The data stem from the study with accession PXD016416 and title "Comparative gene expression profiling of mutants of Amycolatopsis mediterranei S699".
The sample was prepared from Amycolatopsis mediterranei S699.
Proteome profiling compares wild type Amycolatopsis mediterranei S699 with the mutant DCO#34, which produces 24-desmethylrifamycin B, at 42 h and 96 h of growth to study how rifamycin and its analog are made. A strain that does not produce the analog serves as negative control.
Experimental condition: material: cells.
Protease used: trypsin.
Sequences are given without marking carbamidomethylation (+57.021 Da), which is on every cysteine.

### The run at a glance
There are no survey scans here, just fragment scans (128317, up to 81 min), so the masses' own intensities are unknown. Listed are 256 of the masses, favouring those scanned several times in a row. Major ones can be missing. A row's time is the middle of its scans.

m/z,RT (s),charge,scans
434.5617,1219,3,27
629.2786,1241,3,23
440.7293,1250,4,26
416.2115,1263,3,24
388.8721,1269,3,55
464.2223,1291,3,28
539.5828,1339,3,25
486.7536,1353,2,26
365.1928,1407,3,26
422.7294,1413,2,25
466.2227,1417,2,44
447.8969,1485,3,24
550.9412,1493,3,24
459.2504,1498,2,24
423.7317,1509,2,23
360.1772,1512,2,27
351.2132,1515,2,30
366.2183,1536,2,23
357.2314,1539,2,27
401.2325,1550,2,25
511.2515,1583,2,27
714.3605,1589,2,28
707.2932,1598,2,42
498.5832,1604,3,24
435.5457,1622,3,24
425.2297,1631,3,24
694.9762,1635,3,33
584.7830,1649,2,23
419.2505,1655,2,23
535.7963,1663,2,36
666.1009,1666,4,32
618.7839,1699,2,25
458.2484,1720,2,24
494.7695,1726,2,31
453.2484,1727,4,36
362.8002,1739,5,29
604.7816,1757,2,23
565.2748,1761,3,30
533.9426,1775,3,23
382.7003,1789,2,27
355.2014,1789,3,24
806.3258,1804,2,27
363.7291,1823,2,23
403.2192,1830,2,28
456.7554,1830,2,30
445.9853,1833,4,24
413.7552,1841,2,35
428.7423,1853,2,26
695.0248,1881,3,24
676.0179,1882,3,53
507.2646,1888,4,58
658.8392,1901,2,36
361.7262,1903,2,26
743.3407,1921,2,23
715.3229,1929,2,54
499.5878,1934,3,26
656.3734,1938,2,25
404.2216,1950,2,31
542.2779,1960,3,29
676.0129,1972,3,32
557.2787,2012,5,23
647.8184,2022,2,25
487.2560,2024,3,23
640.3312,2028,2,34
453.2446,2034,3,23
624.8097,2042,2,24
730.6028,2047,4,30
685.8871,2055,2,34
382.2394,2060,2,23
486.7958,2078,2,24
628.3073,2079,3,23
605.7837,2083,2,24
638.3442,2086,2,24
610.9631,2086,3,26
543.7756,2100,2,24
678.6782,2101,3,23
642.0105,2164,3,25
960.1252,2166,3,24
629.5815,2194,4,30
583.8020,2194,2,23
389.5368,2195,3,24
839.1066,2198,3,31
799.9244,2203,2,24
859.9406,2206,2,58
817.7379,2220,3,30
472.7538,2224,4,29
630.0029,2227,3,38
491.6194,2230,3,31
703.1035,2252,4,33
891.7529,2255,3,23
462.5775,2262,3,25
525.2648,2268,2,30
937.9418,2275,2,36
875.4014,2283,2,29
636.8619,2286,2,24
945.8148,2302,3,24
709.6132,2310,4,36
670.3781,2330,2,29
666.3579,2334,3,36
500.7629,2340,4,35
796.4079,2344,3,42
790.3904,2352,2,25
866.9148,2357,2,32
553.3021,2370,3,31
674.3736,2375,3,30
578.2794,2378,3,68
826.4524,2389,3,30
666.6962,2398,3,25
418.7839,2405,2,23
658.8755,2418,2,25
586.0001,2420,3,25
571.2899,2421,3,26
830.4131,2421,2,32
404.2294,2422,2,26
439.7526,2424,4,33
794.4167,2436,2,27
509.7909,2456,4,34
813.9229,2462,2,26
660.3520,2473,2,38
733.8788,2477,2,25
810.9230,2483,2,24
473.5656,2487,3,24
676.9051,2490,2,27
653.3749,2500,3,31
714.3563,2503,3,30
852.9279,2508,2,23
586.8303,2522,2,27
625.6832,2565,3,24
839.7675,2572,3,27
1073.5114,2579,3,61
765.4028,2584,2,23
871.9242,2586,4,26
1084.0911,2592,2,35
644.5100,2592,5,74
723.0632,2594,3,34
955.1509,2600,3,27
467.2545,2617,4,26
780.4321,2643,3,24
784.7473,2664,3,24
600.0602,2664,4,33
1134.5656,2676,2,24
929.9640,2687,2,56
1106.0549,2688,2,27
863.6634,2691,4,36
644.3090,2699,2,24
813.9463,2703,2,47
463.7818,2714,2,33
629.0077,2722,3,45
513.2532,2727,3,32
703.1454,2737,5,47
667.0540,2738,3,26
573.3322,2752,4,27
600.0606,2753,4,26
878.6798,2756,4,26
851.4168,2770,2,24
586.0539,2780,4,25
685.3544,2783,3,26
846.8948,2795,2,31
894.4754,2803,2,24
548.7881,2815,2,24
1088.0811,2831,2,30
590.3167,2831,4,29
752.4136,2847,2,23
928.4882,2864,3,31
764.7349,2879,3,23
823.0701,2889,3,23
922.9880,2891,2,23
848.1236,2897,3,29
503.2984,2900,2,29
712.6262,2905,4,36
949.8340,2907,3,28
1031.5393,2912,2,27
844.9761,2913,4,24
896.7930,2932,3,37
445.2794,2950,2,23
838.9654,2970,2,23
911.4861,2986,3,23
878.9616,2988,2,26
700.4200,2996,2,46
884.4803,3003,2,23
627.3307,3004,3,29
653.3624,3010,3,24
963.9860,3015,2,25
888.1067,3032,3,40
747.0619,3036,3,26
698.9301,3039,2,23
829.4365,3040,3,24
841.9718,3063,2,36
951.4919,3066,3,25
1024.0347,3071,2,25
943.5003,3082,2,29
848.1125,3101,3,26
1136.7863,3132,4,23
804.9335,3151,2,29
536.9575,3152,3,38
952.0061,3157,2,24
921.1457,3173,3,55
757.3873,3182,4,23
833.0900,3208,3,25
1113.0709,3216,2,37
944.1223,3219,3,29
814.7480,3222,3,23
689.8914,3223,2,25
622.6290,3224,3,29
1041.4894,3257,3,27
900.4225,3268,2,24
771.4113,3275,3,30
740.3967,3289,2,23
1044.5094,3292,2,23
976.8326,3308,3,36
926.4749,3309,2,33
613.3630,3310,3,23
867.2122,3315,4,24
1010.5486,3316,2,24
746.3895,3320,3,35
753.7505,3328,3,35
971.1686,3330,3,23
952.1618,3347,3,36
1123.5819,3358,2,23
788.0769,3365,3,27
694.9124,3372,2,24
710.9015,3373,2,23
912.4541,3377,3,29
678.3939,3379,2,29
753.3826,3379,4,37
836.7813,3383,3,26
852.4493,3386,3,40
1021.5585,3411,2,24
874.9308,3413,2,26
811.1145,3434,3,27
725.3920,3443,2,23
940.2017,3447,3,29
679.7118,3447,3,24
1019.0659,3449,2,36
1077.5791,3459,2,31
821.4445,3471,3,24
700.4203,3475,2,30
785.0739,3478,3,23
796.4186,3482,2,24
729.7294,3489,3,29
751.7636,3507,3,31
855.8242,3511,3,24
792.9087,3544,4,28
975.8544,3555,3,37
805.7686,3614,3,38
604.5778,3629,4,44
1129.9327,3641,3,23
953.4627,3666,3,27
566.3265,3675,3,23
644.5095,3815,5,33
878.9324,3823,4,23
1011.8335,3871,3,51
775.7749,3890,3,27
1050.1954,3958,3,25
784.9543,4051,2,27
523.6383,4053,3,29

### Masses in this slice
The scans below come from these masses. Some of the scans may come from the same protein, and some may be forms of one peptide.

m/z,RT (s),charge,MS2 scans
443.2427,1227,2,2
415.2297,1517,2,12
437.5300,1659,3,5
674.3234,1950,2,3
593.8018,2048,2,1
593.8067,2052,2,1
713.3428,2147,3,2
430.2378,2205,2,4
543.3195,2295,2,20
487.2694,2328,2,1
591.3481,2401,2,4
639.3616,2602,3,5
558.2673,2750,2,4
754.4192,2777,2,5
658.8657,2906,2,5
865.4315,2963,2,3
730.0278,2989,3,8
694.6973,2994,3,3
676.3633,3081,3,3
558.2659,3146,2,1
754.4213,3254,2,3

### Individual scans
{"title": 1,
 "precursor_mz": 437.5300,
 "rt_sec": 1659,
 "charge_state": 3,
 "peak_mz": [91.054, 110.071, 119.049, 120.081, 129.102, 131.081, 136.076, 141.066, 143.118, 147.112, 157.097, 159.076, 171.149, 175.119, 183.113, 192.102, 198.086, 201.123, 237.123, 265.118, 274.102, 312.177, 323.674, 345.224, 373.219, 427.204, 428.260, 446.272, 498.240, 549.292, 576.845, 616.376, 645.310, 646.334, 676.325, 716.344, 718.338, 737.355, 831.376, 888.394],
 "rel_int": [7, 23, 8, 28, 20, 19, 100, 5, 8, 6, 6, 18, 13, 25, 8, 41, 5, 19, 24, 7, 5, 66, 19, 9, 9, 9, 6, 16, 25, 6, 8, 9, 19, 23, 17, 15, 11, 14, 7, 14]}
Assignments: imm. H at 110.071, imm. F at 120.081, TG-CO internal at 131.081, imm. Y at 136.076, TG-H2O internal at 141.066, TG internal at 159.076, y1 at 175.119, a2 at 237.123, b2 at 265.118, TGD internal at 274.102, y2 at 312.177, y3 at 427.204, y4 at 498.240, y5 at 645.310, y6 at 716.344, y7 at 831.376, y8 at 888.394
Candidate: YTGTGDAFADHR (99%)
From: Ribonuclease E (RAM_34405, A0A9R0UBS5)

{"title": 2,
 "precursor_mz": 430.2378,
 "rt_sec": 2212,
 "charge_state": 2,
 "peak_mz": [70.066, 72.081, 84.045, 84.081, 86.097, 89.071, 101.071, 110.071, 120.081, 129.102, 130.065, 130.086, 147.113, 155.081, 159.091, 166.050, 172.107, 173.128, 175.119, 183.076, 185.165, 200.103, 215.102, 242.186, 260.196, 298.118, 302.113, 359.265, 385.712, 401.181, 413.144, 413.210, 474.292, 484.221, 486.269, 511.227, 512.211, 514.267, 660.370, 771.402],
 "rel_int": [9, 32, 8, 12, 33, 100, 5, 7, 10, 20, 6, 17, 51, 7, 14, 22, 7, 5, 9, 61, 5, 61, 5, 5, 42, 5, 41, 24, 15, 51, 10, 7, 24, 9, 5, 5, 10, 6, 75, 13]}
Assignments: imm. V at 72.081, imm. Q-NH3 at 84.045, imm. K-NH3 at 84.081, imm. L/I at 86.097, imm. Q at 101.071, y1-H2O at 129.102, y1-NH3 at 130.086, y1 at 147.113, imm. W at 159.091, a2 at 172.107, b2-NH3 at 183.076, b2 at 200.103, DV internal at 215.102, y2-H2O at 242.186, y2 at 260.196, WD internal at 302.113, y3 at 359.265, y6-H2O²⁺ at 385.712, WDV internal at 401.181, y4 at 474.292, WDVI internal at 514.267, y5 at 660.370, y6-NH3 at 771.402
Candidate: AQWDVIK (99%)
From: Ribonuclease E (RAM_34405, A0A9R0UBS5)

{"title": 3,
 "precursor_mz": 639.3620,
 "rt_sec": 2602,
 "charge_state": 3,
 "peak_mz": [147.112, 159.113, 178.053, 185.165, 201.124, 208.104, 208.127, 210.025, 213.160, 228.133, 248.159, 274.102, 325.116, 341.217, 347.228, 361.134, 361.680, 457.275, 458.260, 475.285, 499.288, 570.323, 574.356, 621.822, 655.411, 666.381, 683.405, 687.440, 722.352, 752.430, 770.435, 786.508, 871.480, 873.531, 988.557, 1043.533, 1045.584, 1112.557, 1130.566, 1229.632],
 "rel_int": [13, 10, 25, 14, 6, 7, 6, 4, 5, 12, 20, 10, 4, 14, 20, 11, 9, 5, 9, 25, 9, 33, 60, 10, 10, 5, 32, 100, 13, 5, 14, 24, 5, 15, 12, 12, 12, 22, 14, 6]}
Assignments: y1 at 147.112, VL-CO internal at 185.165, LS internal at 201.124, VL internal at 213.160, VQ internal at 228.133, y2 at 248.159, TGD internal at 274.102, LVQ internal at 341.217, y3 at 347.228, STGD internal at 361.134, y4-H2O at 457.275, y4-NH3 at 458.260, y4 at 475.285, b4 at 499.288, b5 at 570.323, y5 at 574.356, a6 at 655.411, b6-NH3 at 666.381, b6 at 683.405, y6 at 687.440, b7-H2O at 752.430, b7 at 770.435, y7 at 786.508, b8 at 871.480, y8 at 873.531, y9 at 988.557, b10 at 1043.533, y10 at 1045.584, b11-H2O at 1112.557, b11 at 1130.566, b12 at 1229.632
Candidate: KIEQALSTGDSVLVQVTK (99%)
From: Ribonuclease E (RAM_34405, A0A9R0UBS5)

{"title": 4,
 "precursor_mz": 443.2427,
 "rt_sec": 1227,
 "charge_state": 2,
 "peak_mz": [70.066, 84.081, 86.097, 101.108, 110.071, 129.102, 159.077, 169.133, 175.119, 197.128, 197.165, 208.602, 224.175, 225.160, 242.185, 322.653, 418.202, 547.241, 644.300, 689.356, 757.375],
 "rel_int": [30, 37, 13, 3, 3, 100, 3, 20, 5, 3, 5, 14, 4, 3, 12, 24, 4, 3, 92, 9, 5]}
Assignments: imm. P at 70.066, imm. K-NH3 at 84.081, imm. L/I at 86.097, a1 at 101.108, y1 at 175.119, b2-H2O at 224.175, b2-NH3 at 225.160, b2 at 242.185, y5²⁺ at 322.653, y3 at 418.202, y4 at 547.241, y5 at 644.300, y6 at 757.375
Candidate: KLPENER (99%)
From: Ribonuclease E (RAM_34405, A0A9R0UBS5)

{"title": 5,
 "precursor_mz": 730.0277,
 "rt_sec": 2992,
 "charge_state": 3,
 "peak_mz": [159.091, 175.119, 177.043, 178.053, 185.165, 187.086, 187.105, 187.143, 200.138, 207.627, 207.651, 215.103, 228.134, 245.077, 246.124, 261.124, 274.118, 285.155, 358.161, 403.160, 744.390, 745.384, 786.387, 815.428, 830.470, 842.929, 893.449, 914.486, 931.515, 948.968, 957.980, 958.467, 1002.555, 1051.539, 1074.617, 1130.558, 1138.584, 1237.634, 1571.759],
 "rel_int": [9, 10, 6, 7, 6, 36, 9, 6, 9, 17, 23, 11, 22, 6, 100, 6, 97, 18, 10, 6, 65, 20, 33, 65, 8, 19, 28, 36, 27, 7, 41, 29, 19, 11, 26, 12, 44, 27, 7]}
Assignments: imm. W at 159.091, y1 at 175.119, VS internal at 187.105, IN-CO internal at 200.138, IN internal at 228.134, a2 at 246.124, b2 at 274.118, ING internal at 285.155, b3 at 403.160, y6 at 744.390, y14²⁺ at 786.387, y7 at 815.428, y15²⁺ at 842.929, y16²⁺ at 893.449, y8 at 914.486, y17-H2O²⁺ at 948.968, y17²⁺ at 957.980, y9 at 1051.539, y10 at 1138.584, y11 at 1237.634, y14 at 1571.759
Candidate: SWETINGYVSHVAPELTER (99%)
From: Ribonuclease E (RAM_34405, A0A9R0UBS5)

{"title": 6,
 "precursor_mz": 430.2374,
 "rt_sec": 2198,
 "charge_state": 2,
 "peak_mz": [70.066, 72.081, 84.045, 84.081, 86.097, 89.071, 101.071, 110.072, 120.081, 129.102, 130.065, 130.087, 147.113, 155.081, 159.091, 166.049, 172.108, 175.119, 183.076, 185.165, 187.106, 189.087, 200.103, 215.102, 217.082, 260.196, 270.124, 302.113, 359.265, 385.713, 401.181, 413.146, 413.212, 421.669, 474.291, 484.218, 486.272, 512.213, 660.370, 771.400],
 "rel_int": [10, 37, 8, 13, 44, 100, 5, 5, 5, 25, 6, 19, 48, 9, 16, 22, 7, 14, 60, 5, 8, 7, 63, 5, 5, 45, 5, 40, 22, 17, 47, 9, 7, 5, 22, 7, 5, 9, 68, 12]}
The same precursor as scan 2 and at about the same time. Recurring here: scan 2's b2, y1, y2, y3, y4 and y5.
Assignments: imm. V at 72.081, imm. Q-NH3 at 84.045, imm. K-NH3 at 84.081, imm. L/I at 86.097, imm. Q at 101.071, y1-H2O at 129.102, y1-NH3 at 130.087, y1 at 147.113, imm. W at 159.091, a2 at 172.108, b2-NH3 at 183.076, DV-CO internal at 187.106, b2 at 200.103, DV internal at 215.102, y2 at 260.196, WD internal at 302.113, y3 at 359.265, y6-H2O²⁺ at 385.713, WDV internal at 401.181, y4 at 474.291, y5 at 660.370, y6-NH3 at 771.400
Candidate: AQWDVIK (99%)
From: Ribonuclease E (RAM_34405, A0A9R0UBS5)

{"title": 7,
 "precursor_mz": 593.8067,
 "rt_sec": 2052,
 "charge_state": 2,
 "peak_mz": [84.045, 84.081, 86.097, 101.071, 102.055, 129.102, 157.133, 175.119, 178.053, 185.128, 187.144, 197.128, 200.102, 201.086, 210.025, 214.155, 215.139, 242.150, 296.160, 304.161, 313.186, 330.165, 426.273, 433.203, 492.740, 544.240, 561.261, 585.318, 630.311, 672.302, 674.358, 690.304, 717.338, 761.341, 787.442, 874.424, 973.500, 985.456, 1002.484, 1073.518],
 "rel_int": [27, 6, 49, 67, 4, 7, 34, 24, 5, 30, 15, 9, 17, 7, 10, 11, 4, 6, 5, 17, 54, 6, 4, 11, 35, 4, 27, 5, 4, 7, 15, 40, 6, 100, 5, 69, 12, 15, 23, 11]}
Assignments: imm. E-H2O at 84.045, imm. L/I at 86.097, imm. Q at 101.071, imm. E at 102.055, a2 at 157.133, y1 at 175.119, b2 at 185.128, AQ internal at 200.102, AE internal at 201.086, QL-CO internal at 214.155, QL internal at 242.150, b3-NH3 at 296.160, y2 at 304.161, b3 at 313.186, b4 at 426.273, y3 at 433.203, y8-H2O²⁺ at 492.740, y4-NH3 at 544.240, y4 at 561.261, y5 at 690.304, y6 at 761.341, y7 at 874.424, y8-NH3 at 985.456, y8 at 1002.484, y9 at 1073.518
Candidate: LAQLAEQEER (99%)
From: UPF0303 protein RAM_45995 (RAM_45995, A0A9R0UDZ7)

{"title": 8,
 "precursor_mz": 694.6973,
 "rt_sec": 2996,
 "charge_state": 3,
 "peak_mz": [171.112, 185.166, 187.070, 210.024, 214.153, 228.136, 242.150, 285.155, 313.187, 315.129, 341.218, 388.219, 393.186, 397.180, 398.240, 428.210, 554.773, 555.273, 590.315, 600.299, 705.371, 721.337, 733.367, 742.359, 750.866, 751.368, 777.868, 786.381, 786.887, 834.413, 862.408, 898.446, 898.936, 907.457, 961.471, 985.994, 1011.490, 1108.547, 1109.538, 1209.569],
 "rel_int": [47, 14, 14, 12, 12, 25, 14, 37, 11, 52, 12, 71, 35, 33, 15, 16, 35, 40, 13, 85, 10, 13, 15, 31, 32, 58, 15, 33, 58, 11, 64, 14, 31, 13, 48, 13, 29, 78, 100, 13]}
Assignments: b2 at 171.112, QL-CO internal at 214.153, VQ internal at 228.136, QL internal at 242.150, GVQ internal at 285.155, y3-H2O at 313.187, VQL internal at 341.218, y4 at 388.219, PGHT internal at 393.186, b4 at 398.240, y10²⁺ at 554.773, y10²⁺ iso1 at 555.273, y6 at 600.299, y14-NH3²⁺ at 742.359, y14²⁺ at 750.866, y15-NH3²⁺ at 777.868, y7 at 786.381, y16-NH3²⁺ at 834.413, y17-NH3²⁺ at 898.446, y9 at 1011.490, y10 at 1108.547
Candidate: IGVQLAPGHTPPQWPDGPSK (90%)
From: VOC domain-containing protein (RAM_32435, A0A9R0P2B2)

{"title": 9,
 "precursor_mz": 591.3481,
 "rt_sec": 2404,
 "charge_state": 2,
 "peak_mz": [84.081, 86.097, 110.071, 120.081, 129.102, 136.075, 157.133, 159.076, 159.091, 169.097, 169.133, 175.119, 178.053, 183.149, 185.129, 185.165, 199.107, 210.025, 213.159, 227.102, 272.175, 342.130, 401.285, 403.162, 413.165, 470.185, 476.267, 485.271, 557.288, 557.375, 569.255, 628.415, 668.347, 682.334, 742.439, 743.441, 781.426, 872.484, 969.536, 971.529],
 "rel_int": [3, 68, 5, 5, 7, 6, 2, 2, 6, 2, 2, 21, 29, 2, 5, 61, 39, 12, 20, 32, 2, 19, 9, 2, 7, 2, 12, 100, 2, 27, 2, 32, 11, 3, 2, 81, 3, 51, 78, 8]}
Assignments: imm. L/I at 86.097, y1 at 175.119, a2 at 185.165, PE-CO internal at 199.107, b2 at 213.159, PE internal at 227.102, PED internal at 342.130, y3 at 401.285, PEDA internal at 413.165, PEDAG internal at 470.185, y9-H2O²⁺ at 476.267, y9²⁺ at 485.271, y5 at 557.375, PEDAGV internal at 569.255, y6 at 628.415, b7 at 682.334, y7 at 743.441, y8 at 872.484, y9 at 969.536
Candidate: IVPEDAGVIIR (99%)
From: Ribonuclease E (RAM_34405, A0A9R0UBS5)

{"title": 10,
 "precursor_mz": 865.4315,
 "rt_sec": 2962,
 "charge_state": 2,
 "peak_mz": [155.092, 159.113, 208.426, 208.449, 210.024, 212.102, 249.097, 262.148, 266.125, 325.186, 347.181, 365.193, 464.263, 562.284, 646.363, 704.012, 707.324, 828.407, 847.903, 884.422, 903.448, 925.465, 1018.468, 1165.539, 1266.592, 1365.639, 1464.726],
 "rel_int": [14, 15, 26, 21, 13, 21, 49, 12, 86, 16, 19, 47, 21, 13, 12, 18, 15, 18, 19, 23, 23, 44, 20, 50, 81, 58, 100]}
Assignments: b2-NH3 at 249.097, y2 at 262.148, b2 at 266.125, b3-H2O at 347.181, b3 at 365.193, b4 at 464.263, y6 at 646.363, y9 at 903.448, y10 at 1018.468, y11 at 1165.539, y12 at 1266.592, y13 at 1365.639, y14 at 1464.726
Candidate: HQVVTFDAADLAAESR (99%)
From: VOC domain-containing protein (RAM_32435, A0A9R0P2B2)

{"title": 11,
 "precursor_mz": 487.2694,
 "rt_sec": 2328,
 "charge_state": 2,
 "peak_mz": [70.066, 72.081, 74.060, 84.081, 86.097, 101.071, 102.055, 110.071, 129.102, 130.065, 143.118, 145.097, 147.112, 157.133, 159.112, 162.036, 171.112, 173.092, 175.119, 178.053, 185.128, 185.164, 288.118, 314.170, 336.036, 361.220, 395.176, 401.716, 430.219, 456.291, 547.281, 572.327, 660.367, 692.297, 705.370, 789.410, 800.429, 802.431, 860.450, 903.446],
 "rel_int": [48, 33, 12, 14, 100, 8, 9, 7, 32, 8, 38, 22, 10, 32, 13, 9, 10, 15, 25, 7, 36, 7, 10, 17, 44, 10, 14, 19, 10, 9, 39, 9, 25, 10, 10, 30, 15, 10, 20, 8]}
Assignments: imm. V at 72.081, imm. L/I at 86.097, imm. E at 102.055, LG-CO internal at 143.118, a2 at 157.133, LG internal at 171.112, y1 at 175.119, b2 at 185.128, b3 at 314.170, y3 at 361.220, y5 at 547.281, y6 at 660.367, y7 at 789.410, y8 at 860.450
Candidate: LAELGESVR (99%)
From: Ribonuclease E (RAM_34405, A0A9R0UBS5)

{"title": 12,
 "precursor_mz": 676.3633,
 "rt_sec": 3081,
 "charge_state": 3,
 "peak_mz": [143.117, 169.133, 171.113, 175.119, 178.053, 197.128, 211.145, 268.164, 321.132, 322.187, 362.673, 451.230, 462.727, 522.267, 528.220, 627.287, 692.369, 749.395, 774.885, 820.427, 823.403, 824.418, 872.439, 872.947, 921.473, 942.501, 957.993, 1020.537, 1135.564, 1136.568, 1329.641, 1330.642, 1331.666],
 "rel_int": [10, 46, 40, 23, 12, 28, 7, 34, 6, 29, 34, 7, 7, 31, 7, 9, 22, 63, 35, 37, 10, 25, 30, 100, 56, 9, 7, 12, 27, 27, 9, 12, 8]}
Assignments: a2 at 143.117, PV-CO internal at 169.133, b2 at 171.113, y1 at 175.119, PV internal at 197.128, LP internal at 211.145, GLP internal at 268.164, y2 at 322.187, y3 at 451.230, y4 at 522.267, y6 at 692.369, y7 at 749.395, y8 at 820.427, y17²⁺ at 872.439, y9 at 921.473, y10 at 1020.537, y11 at 1135.564, y11 iso1 at 1136.568, y13 at 1329.641, y13 iso1 at 1330.642
Candidate: IGLPVAFGHDVTAGGIAEFR (99%)
From: Glucokinase (RAM_36125, A0A9R0P3K5)

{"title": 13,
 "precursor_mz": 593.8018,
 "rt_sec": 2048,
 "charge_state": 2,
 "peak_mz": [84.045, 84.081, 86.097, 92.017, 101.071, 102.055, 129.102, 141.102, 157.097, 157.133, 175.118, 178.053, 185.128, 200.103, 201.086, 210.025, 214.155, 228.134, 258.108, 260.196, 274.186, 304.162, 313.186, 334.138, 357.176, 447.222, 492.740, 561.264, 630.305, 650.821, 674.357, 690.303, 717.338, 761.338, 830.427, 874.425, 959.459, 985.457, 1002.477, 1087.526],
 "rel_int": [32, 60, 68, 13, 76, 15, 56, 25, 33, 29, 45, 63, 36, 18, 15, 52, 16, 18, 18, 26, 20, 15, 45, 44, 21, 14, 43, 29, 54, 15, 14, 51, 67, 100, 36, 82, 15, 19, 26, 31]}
The same precursor as scan 7 and at about the same time. Shared peaks include that scan's b3, y1, y2, y4, y5, y6, y7 and y8.
Assignments: imm. E-H2O at 84.045, imm. L/I at 86.097, imm. Q at 101.071, imm. E at 102.055, a2 at 157.133, y1 at 175.118, b2 at 185.128, AQ internal at 200.103, AE internal at 201.086, EQ internal at 258.108, y2 at 304.162, b3 at 313.186, y8-H2O²⁺ at 492.740, y4 at 561.264, y5 at 690.303, y6 at 761.338, y7 at 874.425, y8-NH3 at 985.457, y8 at 1002.477
Candidate: LAQLAEQEER (90%)
From: UPF0303 protein RAM_45995 (RAM_45995, A0A9R0UDZ7)

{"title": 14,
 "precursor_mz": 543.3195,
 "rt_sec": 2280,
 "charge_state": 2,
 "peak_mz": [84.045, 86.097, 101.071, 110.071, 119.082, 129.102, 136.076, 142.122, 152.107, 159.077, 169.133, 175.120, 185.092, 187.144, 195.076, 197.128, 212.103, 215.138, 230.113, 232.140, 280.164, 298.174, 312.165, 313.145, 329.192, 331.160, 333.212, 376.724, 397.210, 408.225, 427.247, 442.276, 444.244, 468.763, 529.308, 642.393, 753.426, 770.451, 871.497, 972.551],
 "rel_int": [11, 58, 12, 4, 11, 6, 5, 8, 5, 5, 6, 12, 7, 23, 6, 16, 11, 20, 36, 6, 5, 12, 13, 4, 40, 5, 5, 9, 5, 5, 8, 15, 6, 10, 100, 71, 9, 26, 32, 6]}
Assignments: imm. Q-NH3 at 84.045, imm. L/I at 86.097, imm. Q at 101.071, y1 at 175.120, a2 at 187.144, b2-H2O at 197.128, TQ-H2O internal at 212.103, b2 at 215.138, TQ internal at 230.113, y2 at 232.140, b3-H2O at 298.174, y3-NH3 at 312.165, y3 at 329.192, TTQ internal at 331.160, y7-H2O²⁺ at 376.724, y8-H2O²⁺ at 427.247, y4 at 442.276, b4 at 444.244, y5 at 529.308, y6 at 642.393, y7-NH3 at 753.426, y7 at 770.451, y8 at 871.497, y9 at 972.551
Candidate: LTTQISLPGR (99%)
From: Ribonuclease E (RAM_34405, A0A9R0UBS5)

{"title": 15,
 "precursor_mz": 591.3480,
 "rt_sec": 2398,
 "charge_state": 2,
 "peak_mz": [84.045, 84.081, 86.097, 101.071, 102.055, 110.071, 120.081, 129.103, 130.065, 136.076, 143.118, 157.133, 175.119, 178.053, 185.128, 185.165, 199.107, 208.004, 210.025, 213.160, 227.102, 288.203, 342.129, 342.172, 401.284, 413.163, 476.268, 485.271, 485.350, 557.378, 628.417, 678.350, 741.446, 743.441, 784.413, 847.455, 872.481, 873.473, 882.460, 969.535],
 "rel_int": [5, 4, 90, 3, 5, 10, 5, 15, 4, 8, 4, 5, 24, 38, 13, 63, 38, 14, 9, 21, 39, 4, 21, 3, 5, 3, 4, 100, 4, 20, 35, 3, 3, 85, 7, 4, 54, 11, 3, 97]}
The same precursor as scan 9 and at about the same time. Shared peaks include scan 9's y1, y3, y5, y6, y7, y8, y9 and y9²⁺.
Assignments: imm. E-H2O at 84.045, imm. L/I at 86.097, imm. E at 102.055, y1 at 175.119, a2 at 185.165, PE-CO internal at 199.107, b2 at 213.160, PE internal at 227.102, y2 at 288.203, PED internal at 342.129, y3 at 401.284, PEDA internal at 413.163, y9-H2O²⁺ at 476.268, y9²⁺ at 485.271, y5 at 557.378, y6 at 628.417, y7 at 743.441, y8 at 872.481, y9 at 969.535
Candidate: IVPEDAGVIIR (99%)
From: Ribonuclease E (RAM_34405, A0A9R0UBS5)

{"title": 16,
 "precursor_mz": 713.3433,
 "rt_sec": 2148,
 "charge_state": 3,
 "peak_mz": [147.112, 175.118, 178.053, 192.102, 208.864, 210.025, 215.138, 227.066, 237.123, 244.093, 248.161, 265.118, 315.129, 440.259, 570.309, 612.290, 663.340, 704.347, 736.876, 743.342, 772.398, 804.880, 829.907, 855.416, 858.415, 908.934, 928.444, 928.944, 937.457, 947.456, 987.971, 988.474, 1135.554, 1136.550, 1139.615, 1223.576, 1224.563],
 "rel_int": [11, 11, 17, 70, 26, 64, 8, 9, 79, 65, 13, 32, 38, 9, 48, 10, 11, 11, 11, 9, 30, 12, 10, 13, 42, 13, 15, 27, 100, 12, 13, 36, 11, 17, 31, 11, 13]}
Assignments: y1 at 147.112, IT internal at 215.138, a2 at 237.123, GDA internal at 244.093, y2 at 248.161, b2 at 265.118, y9²⁺ at 570.309, y11²⁺ at 663.340, y12²⁺ at 736.876, y13²⁺ at 772.398, y14²⁺ at 829.907, y15²⁺ at 858.415, y16²⁺ at 908.934, y17-H2O²⁺ at 928.444, y17-NH3²⁺ at 928.944, y17²⁺ at 937.457, y18²⁺ at 987.971, y9 at 1139.615
Candidate: YTGTGDAFADHRIDEQITK (99%)
From: Ribonuclease E (RAM_34405, A0A9R0UBS5)

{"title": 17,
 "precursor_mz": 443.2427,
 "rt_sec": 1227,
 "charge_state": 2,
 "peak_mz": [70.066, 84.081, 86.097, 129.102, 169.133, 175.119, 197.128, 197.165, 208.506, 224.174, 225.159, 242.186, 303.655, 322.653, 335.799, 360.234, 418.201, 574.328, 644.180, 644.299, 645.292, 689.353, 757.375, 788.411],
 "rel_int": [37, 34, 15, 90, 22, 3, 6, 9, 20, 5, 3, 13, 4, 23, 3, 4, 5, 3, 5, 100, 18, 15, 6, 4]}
The same precursor as scan 4 and at about the same time. Recurring here: that scan's b2, y1, y3, y5, y5²⁺ and y6.
Assignments: imm. P at 70.066, imm. K-NH3 at 84.081, imm. L/I at 86.097, y1 at 175.119, b2-H2O at 224.174, b2-NH3 at 225.159, b2 at 242.186, y5²⁺ at 322.653, y3 at 418.201, y5 at 644.299, y6 at 757.375
Candidate: KLPENER (95%)
From: Ribonuclease E (RAM_34405, A0A9R0UBS5)

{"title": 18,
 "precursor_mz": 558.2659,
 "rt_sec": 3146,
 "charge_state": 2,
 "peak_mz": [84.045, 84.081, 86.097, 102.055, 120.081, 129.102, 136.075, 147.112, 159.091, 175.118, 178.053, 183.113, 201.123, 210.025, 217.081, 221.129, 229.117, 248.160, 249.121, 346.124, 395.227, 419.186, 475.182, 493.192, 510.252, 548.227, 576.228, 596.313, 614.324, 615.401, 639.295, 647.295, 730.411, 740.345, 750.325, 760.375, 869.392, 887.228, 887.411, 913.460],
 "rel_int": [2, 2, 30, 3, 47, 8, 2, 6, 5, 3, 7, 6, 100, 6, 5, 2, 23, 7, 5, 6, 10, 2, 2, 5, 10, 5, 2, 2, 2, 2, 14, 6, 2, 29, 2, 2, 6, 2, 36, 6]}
Assignments: imm. E-H2O at 84.045, imm. K-NH3 at 84.081, imm. L/I at 86.097, imm. E at 102.055, imm. F at 120.081, y1-H2O at 129.102, y1 at 147.112, a2 at 201.123, FT-CO internal at 221.129, b2 at 229.117, y2 at 248.160, FT internal at 249.121, TED internal at 346.124, y3 at 395.227, FTED internal at 493.192, y4 at 510.252, y5 at 639.295, y6 at 740.345, y7-H2O at 869.392, y7 at 887.411
Candidate: DLFTEDFTK (99%)
From: Ribonuclease E (RAM_34405, A0A9R0UBS5)

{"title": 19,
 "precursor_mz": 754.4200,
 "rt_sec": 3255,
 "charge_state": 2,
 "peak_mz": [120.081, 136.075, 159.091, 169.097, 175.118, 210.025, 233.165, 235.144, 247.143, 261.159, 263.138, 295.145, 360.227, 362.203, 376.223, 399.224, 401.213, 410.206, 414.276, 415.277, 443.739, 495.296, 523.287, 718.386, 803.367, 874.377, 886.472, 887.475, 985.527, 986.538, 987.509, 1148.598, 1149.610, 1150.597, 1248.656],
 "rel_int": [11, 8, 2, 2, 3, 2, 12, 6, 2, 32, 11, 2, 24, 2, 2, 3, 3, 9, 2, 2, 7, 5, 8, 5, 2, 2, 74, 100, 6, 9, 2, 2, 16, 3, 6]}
Assignments: imm. F at 120.081, imm. Y at 136.075, PA internal at 169.097, y1 at 175.118, a2 at 233.165, VY-CO internal at 235.144, b2 at 261.159, VY internal at 263.138, b3 at 360.227, LVY internal at 376.223, y10²⁺ at 443.739, a4 at 495.296, b4 at 523.287, y8 at 718.386, y10 at 886.472, y12 at 1148.598
Candidate: FLVYVPAGGATGISR (90%)
From: Ribonuclease E (RAM_34405, A0A9R0UBS5)

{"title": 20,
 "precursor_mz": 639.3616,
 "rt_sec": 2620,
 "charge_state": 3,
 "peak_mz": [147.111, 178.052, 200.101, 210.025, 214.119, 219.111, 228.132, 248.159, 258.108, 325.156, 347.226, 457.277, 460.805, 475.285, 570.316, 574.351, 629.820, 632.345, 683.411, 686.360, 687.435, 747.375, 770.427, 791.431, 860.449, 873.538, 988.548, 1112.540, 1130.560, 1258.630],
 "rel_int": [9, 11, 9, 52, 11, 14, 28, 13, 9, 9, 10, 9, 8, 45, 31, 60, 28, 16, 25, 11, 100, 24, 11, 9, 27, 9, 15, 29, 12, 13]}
The same precursor as scan 3 and at about the same time. Recurring here: that scan's y1, y2, y3, y4, y5, y6, y8 and y9.
Assignments: y1 at 147.111, QA internal at 200.101, VQ internal at 228.132, y2 at 248.159, EQ internal at 258.108, y3 at 347.226, y4-H2O at 457.277, y4 at 475.285, b5 at 570.316, y5 at 574.351, b6 at 683.411, y6 at 687.435, b7 at 770.427, y8 at 873.538, y9 at 988.548, b11-H2O at 1112.540, b11 at 1130.560
Candidate: KIEQALSTGDSVLVQVTK (99%)
From: Ribonuclease E (RAM_34405, A0A9R0UBS5)

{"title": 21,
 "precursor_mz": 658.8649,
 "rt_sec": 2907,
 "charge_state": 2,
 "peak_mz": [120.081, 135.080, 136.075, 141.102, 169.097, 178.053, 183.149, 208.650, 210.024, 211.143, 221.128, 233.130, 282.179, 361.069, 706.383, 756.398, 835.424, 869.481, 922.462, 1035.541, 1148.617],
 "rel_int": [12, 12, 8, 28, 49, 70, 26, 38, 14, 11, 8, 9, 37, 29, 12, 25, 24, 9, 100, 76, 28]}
Assignments: imm. F at 120.081, a2 at 141.102, b2 at 169.097, PI-CO internal at 183.149, PI internal at 211.143, b3 at 282.179, y6 at 706.383, y7 at 835.424, y8 at 922.462, y9 at 1035.541, y10 at 1148.617
Candidate: APILSEAEFLAR (90%)
From: Ribonuclease E (RAM_34405, A0A9R0UBS5)

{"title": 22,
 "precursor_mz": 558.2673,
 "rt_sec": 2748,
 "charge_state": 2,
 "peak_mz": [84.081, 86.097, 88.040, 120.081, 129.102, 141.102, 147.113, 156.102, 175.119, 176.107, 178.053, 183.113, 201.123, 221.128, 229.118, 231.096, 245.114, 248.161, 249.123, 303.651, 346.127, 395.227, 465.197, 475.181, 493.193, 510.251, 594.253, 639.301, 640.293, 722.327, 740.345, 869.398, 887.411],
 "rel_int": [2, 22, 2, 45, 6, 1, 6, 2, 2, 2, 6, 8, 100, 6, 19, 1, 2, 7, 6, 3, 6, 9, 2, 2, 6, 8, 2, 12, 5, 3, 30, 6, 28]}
The same precursor as scan 18, but 7 min earlier. Shared peaks include scan 18's b2, y1, y2, y3, y4, y5, y6 and y7.
Assignments: imm. K-NH3 at 84.081, imm. L/I at 86.097, a1 at 88.040, imm. F at 120.081, y1-H2O at 129.102, y1 at 147.113, a2 at 201.123, FT-CO internal at 221.128, b2 at 229.118, TE internal at 231.096, y2 at 248.161, FT internal at 249.123, TED internal at 346.127, y3 at 395.227, FTED internal at 493.193, y4 at 510.251, y5 at 639.301, y6-H2O at 722.327, y6 at 740.345, y7-H2O at 869.398, y7 at 887.411
Candidate: DLFTEDFTK (99%)
From: Ribonuclease E (RAM_34405, A0A9R0UBS5)

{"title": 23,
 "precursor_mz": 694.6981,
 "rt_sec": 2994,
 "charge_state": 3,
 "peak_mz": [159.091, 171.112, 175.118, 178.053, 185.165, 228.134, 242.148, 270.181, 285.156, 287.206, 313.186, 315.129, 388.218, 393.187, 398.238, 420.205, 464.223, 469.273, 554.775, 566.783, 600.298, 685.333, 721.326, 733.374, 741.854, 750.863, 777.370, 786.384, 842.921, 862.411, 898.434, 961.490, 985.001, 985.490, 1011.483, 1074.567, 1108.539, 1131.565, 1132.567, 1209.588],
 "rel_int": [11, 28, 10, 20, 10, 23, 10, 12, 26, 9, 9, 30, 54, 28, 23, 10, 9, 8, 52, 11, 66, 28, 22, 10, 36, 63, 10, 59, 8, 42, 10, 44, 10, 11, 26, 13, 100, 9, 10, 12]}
Same precursor as scan 8 and at about the same time. Recurring here: that scan's b4, y4, y6, y7, y9, y10, y10²⁺ and y14²⁺.
Assignments: imm. W at 159.091, b2 at 171.112, VQ internal at 228.134, QL internal at 242.148, b3 at 270.181, GVQ internal at 285.156, y3-H2O at 313.186, y4 at 388.218, PGHT internal at 393.187, b4 at 398.238, y10²⁺ at 554.775, y6 at 600.298, PPQWPD internal at 721.326, b14-NH3²⁺ at 733.374, y14-H2O²⁺ at 741.854, y14²⁺ at 750.863, y15-H2O²⁺ at 777.370, y7 at 786.384, y16²⁺ at 842.921, y17-NH3²⁺ at 898.434, y19²⁺ at 985.001, y9 at 1011.483, y10 at 1108.539, y11 at 1209.588
Candidate: IGVQLAPGHTPPQWPDGPSK (99%)
From: VOC domain-containing protein (RAM_32435, A0A9R0P2B2)

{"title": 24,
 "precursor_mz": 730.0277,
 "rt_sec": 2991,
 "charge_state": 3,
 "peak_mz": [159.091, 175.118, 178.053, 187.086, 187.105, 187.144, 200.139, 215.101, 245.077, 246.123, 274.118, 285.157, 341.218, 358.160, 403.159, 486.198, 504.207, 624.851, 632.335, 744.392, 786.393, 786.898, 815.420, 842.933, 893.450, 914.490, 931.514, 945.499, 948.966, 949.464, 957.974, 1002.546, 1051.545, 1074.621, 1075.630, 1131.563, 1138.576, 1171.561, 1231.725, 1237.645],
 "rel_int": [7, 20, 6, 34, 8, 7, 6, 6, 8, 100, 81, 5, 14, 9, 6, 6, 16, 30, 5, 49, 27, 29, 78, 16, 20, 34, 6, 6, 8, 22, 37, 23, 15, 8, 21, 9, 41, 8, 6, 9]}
The same precursor as scan 5 and at about the same time. Recurring here: that scan's y8, y9, y10, y11, y14²⁺, y15²⁺, y16²⁺ and y17²⁺.
Assignments: imm. W at 159.091, y1 at 175.118, VS internal at 187.105, a2 at 246.123, b2 at 274.118, ING internal at 285.157, b3 at 403.159, b4-H2O at 486.198, b4 at 504.207, y6 at 744.392, y14²⁺ at 786.393, y14²⁺ iso1 at 786.898, y7 at 815.420, y15²⁺ at 842.933, y16²⁺ at 893.450, y8 at 914.490, y17-H2O²⁺ at 948.966, y17-NH3²⁺ at 949.464, y17²⁺ at 957.974, y9 at 1051.545, y10 at 1138.576, y11 at 1237.645
Candidate: SWETINGYVSHVAPELTER (99%)
From: Ribonuclease E (RAM_34405, A0A9R0UBS5)

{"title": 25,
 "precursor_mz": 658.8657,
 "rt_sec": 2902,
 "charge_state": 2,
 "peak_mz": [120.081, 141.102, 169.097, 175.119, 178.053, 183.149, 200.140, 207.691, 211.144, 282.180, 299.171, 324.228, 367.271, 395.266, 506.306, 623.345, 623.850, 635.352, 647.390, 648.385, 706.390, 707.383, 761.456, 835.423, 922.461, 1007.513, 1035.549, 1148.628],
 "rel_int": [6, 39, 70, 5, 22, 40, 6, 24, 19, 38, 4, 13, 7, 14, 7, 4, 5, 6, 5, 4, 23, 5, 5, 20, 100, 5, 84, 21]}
The same precursor as scan 21 and at about the same time. Shared peaks include that scan's b2, b3, y6, y7, y8, y9 and y10.
Assignments: imm. F at 120.081, a2 at 141.102, b2 at 169.097, y1 at 175.119, PI-CO internal at 183.149, PI internal at 211.144, b3 at 282.180, PIL internal at 324.228, a4 at 367.271, b4 at 395.266, y4 at 506.306, y11²⁺ at 623.345, y11²⁺ iso1 at 623.850, y5 at 635.352, y6 at 706.390, y7 at 835.423, y8 at 922.461, y9 at 1035.549, y10 at 1148.628
Candidate: APILSEAEFLAR (99%)
From: Ribonuclease E (RAM_34405, A0A9R0UBS5)

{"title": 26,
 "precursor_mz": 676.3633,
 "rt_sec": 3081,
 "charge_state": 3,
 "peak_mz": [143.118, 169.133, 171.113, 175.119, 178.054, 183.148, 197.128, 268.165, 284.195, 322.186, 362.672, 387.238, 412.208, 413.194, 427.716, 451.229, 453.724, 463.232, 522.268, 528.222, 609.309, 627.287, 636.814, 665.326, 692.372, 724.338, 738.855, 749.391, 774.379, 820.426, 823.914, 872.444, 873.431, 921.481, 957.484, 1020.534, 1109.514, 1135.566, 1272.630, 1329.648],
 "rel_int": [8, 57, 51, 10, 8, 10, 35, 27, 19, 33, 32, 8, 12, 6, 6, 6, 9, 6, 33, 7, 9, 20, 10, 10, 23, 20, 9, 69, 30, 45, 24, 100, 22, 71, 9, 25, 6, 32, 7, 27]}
The same precursor as scan 12 and at about the same time. Shared peaks include scan 12's y6, y7, y8, y9, y10, y11, y13 and y17²⁺.
Assignments: a2 at 143.118, PV-CO internal at 169.133, b2 at 171.113, y1 at 175.119, PV internal at 197.128, GLP internal at 268.165, b3 at 284.195, y2 at 322.186, AFGH internal at 413.194, y3 at 451.229, y4 at 522.268, PVAFGH internal at 609.309, y12²⁺ at 636.814, y13²⁺ at 665.326, y6 at 692.372, y14²⁺ at 738.855, y7 at 749.391, y15²⁺ at 774.379, y8 at 820.426, y16²⁺ at 823.914, y17²⁺ at 872.444, y9 at 921.481, y19²⁺ at 957.484, y10 at 1020.534, y11 at 1135.566, y12 at 1272.630, y13 at 1329.648
Candidate: IGLPVAFGHDVTAGGIAEFR (99%)
From: Glucokinase (RAM_36125, A0A9R0P3K5)

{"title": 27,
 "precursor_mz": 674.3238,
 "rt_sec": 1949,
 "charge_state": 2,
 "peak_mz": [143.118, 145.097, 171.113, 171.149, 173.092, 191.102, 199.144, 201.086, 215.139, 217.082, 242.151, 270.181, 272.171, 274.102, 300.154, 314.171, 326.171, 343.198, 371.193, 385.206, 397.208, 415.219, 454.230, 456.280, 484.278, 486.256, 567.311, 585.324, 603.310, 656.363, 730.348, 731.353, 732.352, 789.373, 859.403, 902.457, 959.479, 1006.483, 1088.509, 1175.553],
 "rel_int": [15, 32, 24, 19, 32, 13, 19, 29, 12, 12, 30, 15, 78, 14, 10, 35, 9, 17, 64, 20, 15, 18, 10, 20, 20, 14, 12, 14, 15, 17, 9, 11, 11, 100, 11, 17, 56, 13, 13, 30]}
Assignments: a2 at 145.097, b2 at 173.092, SEG internal at 274.102, EGI internal at 300.154, y5 at 603.310, y6 at 732.352, y7 at 789.373, y8 at 902.457, y9 at 959.479, y11 at 1175.553
Candidate: TASEGIGEEELGR (99%)
From: Ribonuclease E (RAM_34405, A0A9R0UBS5)

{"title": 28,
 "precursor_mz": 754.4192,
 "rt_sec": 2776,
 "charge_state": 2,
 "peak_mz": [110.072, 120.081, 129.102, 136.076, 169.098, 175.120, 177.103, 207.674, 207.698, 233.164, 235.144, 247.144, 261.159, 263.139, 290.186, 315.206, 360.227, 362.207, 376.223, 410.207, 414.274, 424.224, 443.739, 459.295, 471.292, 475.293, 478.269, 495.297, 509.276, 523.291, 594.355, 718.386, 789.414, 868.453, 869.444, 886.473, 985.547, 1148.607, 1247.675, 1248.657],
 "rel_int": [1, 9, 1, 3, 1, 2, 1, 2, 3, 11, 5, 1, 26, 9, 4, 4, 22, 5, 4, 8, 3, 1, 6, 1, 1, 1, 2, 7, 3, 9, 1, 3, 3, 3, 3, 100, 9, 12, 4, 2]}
Same precursor as scan 19, but 8 min earlier. Recurring here: scan 19's b2, b3, b4, y1, y8, y10, y10²⁺ and y12.
Assignments: imm. F at 120.081, imm. Y at 136.076, PA internal at 169.098, y1 at 175.120, a2 at 233.164, VY-CO internal at 235.144, b2 at 261.159, VY internal at 263.139, b3 at 360.227, VYV internal at 362.207, LVY internal at 376.223, y10²⁺ at 443.739, LVYV internal at 475.293, a4 at 495.297, b4 at 523.291, y8 at 718.386, y9 at 789.414, y10-H2O at 868.453, y10-NH3 at 869.444, y10 at 886.473, y11 at 985.547, y12 at 1148.607, y13 at 1247.675
Candidate: FLVYVPAGGATGISR (99%)
From: Ribonuclease E (RAM_34405, A0A9R0UBS5)

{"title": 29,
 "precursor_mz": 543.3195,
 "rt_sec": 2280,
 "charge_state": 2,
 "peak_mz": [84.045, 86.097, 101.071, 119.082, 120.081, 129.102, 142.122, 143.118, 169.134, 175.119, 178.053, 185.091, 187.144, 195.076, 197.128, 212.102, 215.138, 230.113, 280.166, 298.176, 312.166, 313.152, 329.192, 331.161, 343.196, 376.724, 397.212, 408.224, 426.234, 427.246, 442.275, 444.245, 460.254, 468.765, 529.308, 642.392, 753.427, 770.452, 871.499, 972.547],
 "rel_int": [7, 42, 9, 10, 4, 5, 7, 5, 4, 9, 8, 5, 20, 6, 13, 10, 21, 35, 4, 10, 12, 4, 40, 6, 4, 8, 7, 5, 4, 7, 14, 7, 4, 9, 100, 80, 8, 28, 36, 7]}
Same precursor as scan 14 and at about the same time. The peaks in common include scan 14's y1, y3, y4, y5, y6, y7, y8 and y9.
Assignments: imm. Q-NH3 at 84.045, imm. L/I at 86.097, imm. Q at 101.071, y1 at 175.119, a2 at 187.144, b2-H2O at 197.128, TQ-H2O internal at 212.102, b2 at 215.138, TQ internal at 230.113, b3-H2O at 298.176, y3-NH3 at 312.166, TTQ-H2O internal at 313.152, y3 at 329.192, TTQ internal at 331.161, TQI internal at 343.196, y7-H2O²⁺ at 376.724, b4-H2O at 426.234, y8-H2O²⁺ at 427.246, y4 at 442.275, b4 at 444.245, y5 at 529.308, y6 at 642.392, y7-NH3 at 753.427, y7 at 770.452, y8 at 871.499, y9 at 972.547
Candidate: LTTQISLPGR (99%)
From: Ribonuclease E (RAM_34405, A0A9R0UBS5)

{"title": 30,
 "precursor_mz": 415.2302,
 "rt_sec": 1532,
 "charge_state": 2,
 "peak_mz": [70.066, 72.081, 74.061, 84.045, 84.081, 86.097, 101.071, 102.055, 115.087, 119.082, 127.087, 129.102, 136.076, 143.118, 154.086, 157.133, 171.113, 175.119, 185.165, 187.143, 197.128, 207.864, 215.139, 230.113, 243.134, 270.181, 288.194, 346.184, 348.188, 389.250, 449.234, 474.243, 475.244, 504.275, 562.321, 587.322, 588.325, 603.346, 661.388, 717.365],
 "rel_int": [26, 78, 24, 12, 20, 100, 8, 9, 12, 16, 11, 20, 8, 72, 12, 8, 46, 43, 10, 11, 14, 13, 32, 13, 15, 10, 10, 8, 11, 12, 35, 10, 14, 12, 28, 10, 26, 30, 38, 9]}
Assignments: imm. E-H2O at 84.045, imm. L/I at 86.097, imm. Q at 101.071, imm. E at 102.055, y1 at 175.119, a2 at 215.139, b2 at 243.134, y3 at 346.184, y4 at 474.243, y5 at 587.322
Candidate: LEIQGNR (50%)
From: Ribonuclease E (RAM_34405, A0A9R0UBS5), if the peptide is right

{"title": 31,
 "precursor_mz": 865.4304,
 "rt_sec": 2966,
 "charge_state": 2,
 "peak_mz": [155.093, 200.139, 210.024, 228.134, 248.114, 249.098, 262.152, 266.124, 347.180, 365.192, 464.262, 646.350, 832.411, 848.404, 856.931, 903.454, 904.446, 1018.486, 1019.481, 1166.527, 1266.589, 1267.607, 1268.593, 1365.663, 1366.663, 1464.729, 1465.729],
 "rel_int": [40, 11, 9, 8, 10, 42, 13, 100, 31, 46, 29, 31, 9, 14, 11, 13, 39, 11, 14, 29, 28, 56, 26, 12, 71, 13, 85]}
The same precursor as scan 10 and at about the same time. Recurring here: that scan's b4, y2, y6, y9, y10, y12, y13 and y14.
Assignments: QV-CO internal at 200.139, QV internal at 228.134, b2-H2O at 248.114, b2-NH3 at 249.098, y2 at 262.152, b2 at 266.124, b3-H2O at 347.180, b3 at 365.192, b4 at 464.262, y6 at 646.350, y8 at 832.411, y9 at 903.454, y10 at 1018.486, y10 iso1 at 1019.481, y12 at 1266.589, y13 at 1365.663, y14 at 1464.729
Candidate: HQVVTFDAADLAAESR (99%)
From: VOC domain-containing protein (RAM_32435, A0A9R0P2B2)

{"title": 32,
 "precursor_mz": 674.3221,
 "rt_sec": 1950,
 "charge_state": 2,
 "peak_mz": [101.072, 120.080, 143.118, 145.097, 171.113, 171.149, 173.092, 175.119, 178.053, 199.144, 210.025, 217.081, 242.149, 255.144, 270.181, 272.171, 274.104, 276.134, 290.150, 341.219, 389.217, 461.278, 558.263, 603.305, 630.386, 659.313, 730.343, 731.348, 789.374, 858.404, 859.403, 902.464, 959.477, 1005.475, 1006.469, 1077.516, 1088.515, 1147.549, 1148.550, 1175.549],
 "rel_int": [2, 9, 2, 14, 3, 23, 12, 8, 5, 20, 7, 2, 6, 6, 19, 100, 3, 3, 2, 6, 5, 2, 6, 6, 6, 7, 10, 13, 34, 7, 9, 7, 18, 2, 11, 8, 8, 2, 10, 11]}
The same precursor as scan 27 and at about the same time. Shared peaks include scan 27's b2, y5, y7, y8, y9 and y11.
Assignments: a2 at 145.097, b2 at 173.092, y1 at 175.119, SEG internal at 274.104, y5 at 603.305, y7 at 789.374, y8 at 902.464, y9 at 959.477, y10 at 1088.515, y11 at 1175.549
Candidate: TASEGIGEEELGR (99%)
From: Ribonuclease E (RAM_34405, A0A9R0UBS5)
Probably mixed in: VVAAFQATGNDPR (2+), giving b2 at 199.144, b3 at 270.181, y2 at 272.171, b4 at 341.219, y5 at 558.263, y6 at 659.313, y7 at 730.343, y8 at 858.404, y9 at 1005.475, y11 at 1147.549

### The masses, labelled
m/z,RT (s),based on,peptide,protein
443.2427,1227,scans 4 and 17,KLPENER,Ribonuclease E (A0A9R0UBS5)
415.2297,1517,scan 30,LEIQGNR (only a guess),"Ribonuclease E (A0A9R0UBS5), if the peptide is right"
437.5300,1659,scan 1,YTGTGDAFADHR,Ribonuclease E (A0A9R0UBS5)
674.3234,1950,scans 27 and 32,TASEGIGEEELGR,Ribonuclease E (A0A9R0UBS5)
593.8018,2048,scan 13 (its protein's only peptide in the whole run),LAQLAEQEER,UPF0303 protein RAM_45995 (A0A9R0UDZ7) (rests on one peptide)
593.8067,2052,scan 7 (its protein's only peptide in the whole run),LAQLAEQEER,UPF0303 protein RAM_45995 (A0A9R0UDZ7) (rests on one peptide)
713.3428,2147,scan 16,YTGTGDAFADHRIDEQITK,Ribonuclease E (A0A9R0UBS5)
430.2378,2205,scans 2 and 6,AQWDVIK,Ribonuclease E (A0A9R0UBS5)
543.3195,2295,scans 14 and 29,LTTQISLPGR,Ribonuclease E (A0A9R0UBS5)
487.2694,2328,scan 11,LAELGESVR,Ribonuclease E (A0A9R0UBS5)
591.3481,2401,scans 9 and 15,IVPEDAGVIIR,Ribonuclease E (A0A9R0UBS5)
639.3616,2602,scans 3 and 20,KIEQALSTGDSVLVQVTK,Ribonuclease E (A0A9R0UBS5)
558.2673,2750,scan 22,DLFTEDFTK,Ribonuclease E (A0A9R0UBS5)
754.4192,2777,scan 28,FLVYVPAGGATGISR,Ribonuclease E (A0A9R0UBS5)
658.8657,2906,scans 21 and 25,APILSEAEFLAR,Ribonuclease E (A0A9R0UBS5)
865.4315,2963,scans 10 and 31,HQVVTFDAADLAAESR,VOC domain-containing protein (A0A9R0P2B2)
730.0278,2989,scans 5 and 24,SWETINGYVSHVAPELTER,Ribonuclease E (A0A9R0UBS5)
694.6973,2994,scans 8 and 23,IGVQLAPGHTPPQWPDGPSK,VOC domain-containing protein (A0A9R0P2B2)
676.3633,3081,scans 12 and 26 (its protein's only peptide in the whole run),IGLPVAFGHDVTAGGIAEFR,Glucokinase (A0A9R0P3K5) (rests on one peptide)
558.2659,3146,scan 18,DLFTEDFTK,Ribonuclease E (A0A9R0UBS5)
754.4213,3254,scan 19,FLVYVPAGGATGISR,Ribonuclease E (A0A9R0UBS5)

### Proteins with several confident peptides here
- Scans 1, 2, 3, 4, 5, 6, 9, 11, 14, 15, 16, 17, 18, 19, 20, 21, 22, 24, 25, 27, 28, 29 and 32: 13 peptides of Ribonuclease E (RAM_34405, A0A9R0UBS5). These scans cover residues 50-58, 341-352, 441-458, 468-499, 509-532, 539-545, 575-583, 591-609 and 613-631 of its 980 residues. Scan 30 may belong here too.
- Scans 8, 10, 23 and 31: 2 peptides of VOC domain-containing protein (RAM_32435, A0A9R0P2B2). These scans cover residues 5-20 and 47-66 of its 125 residues.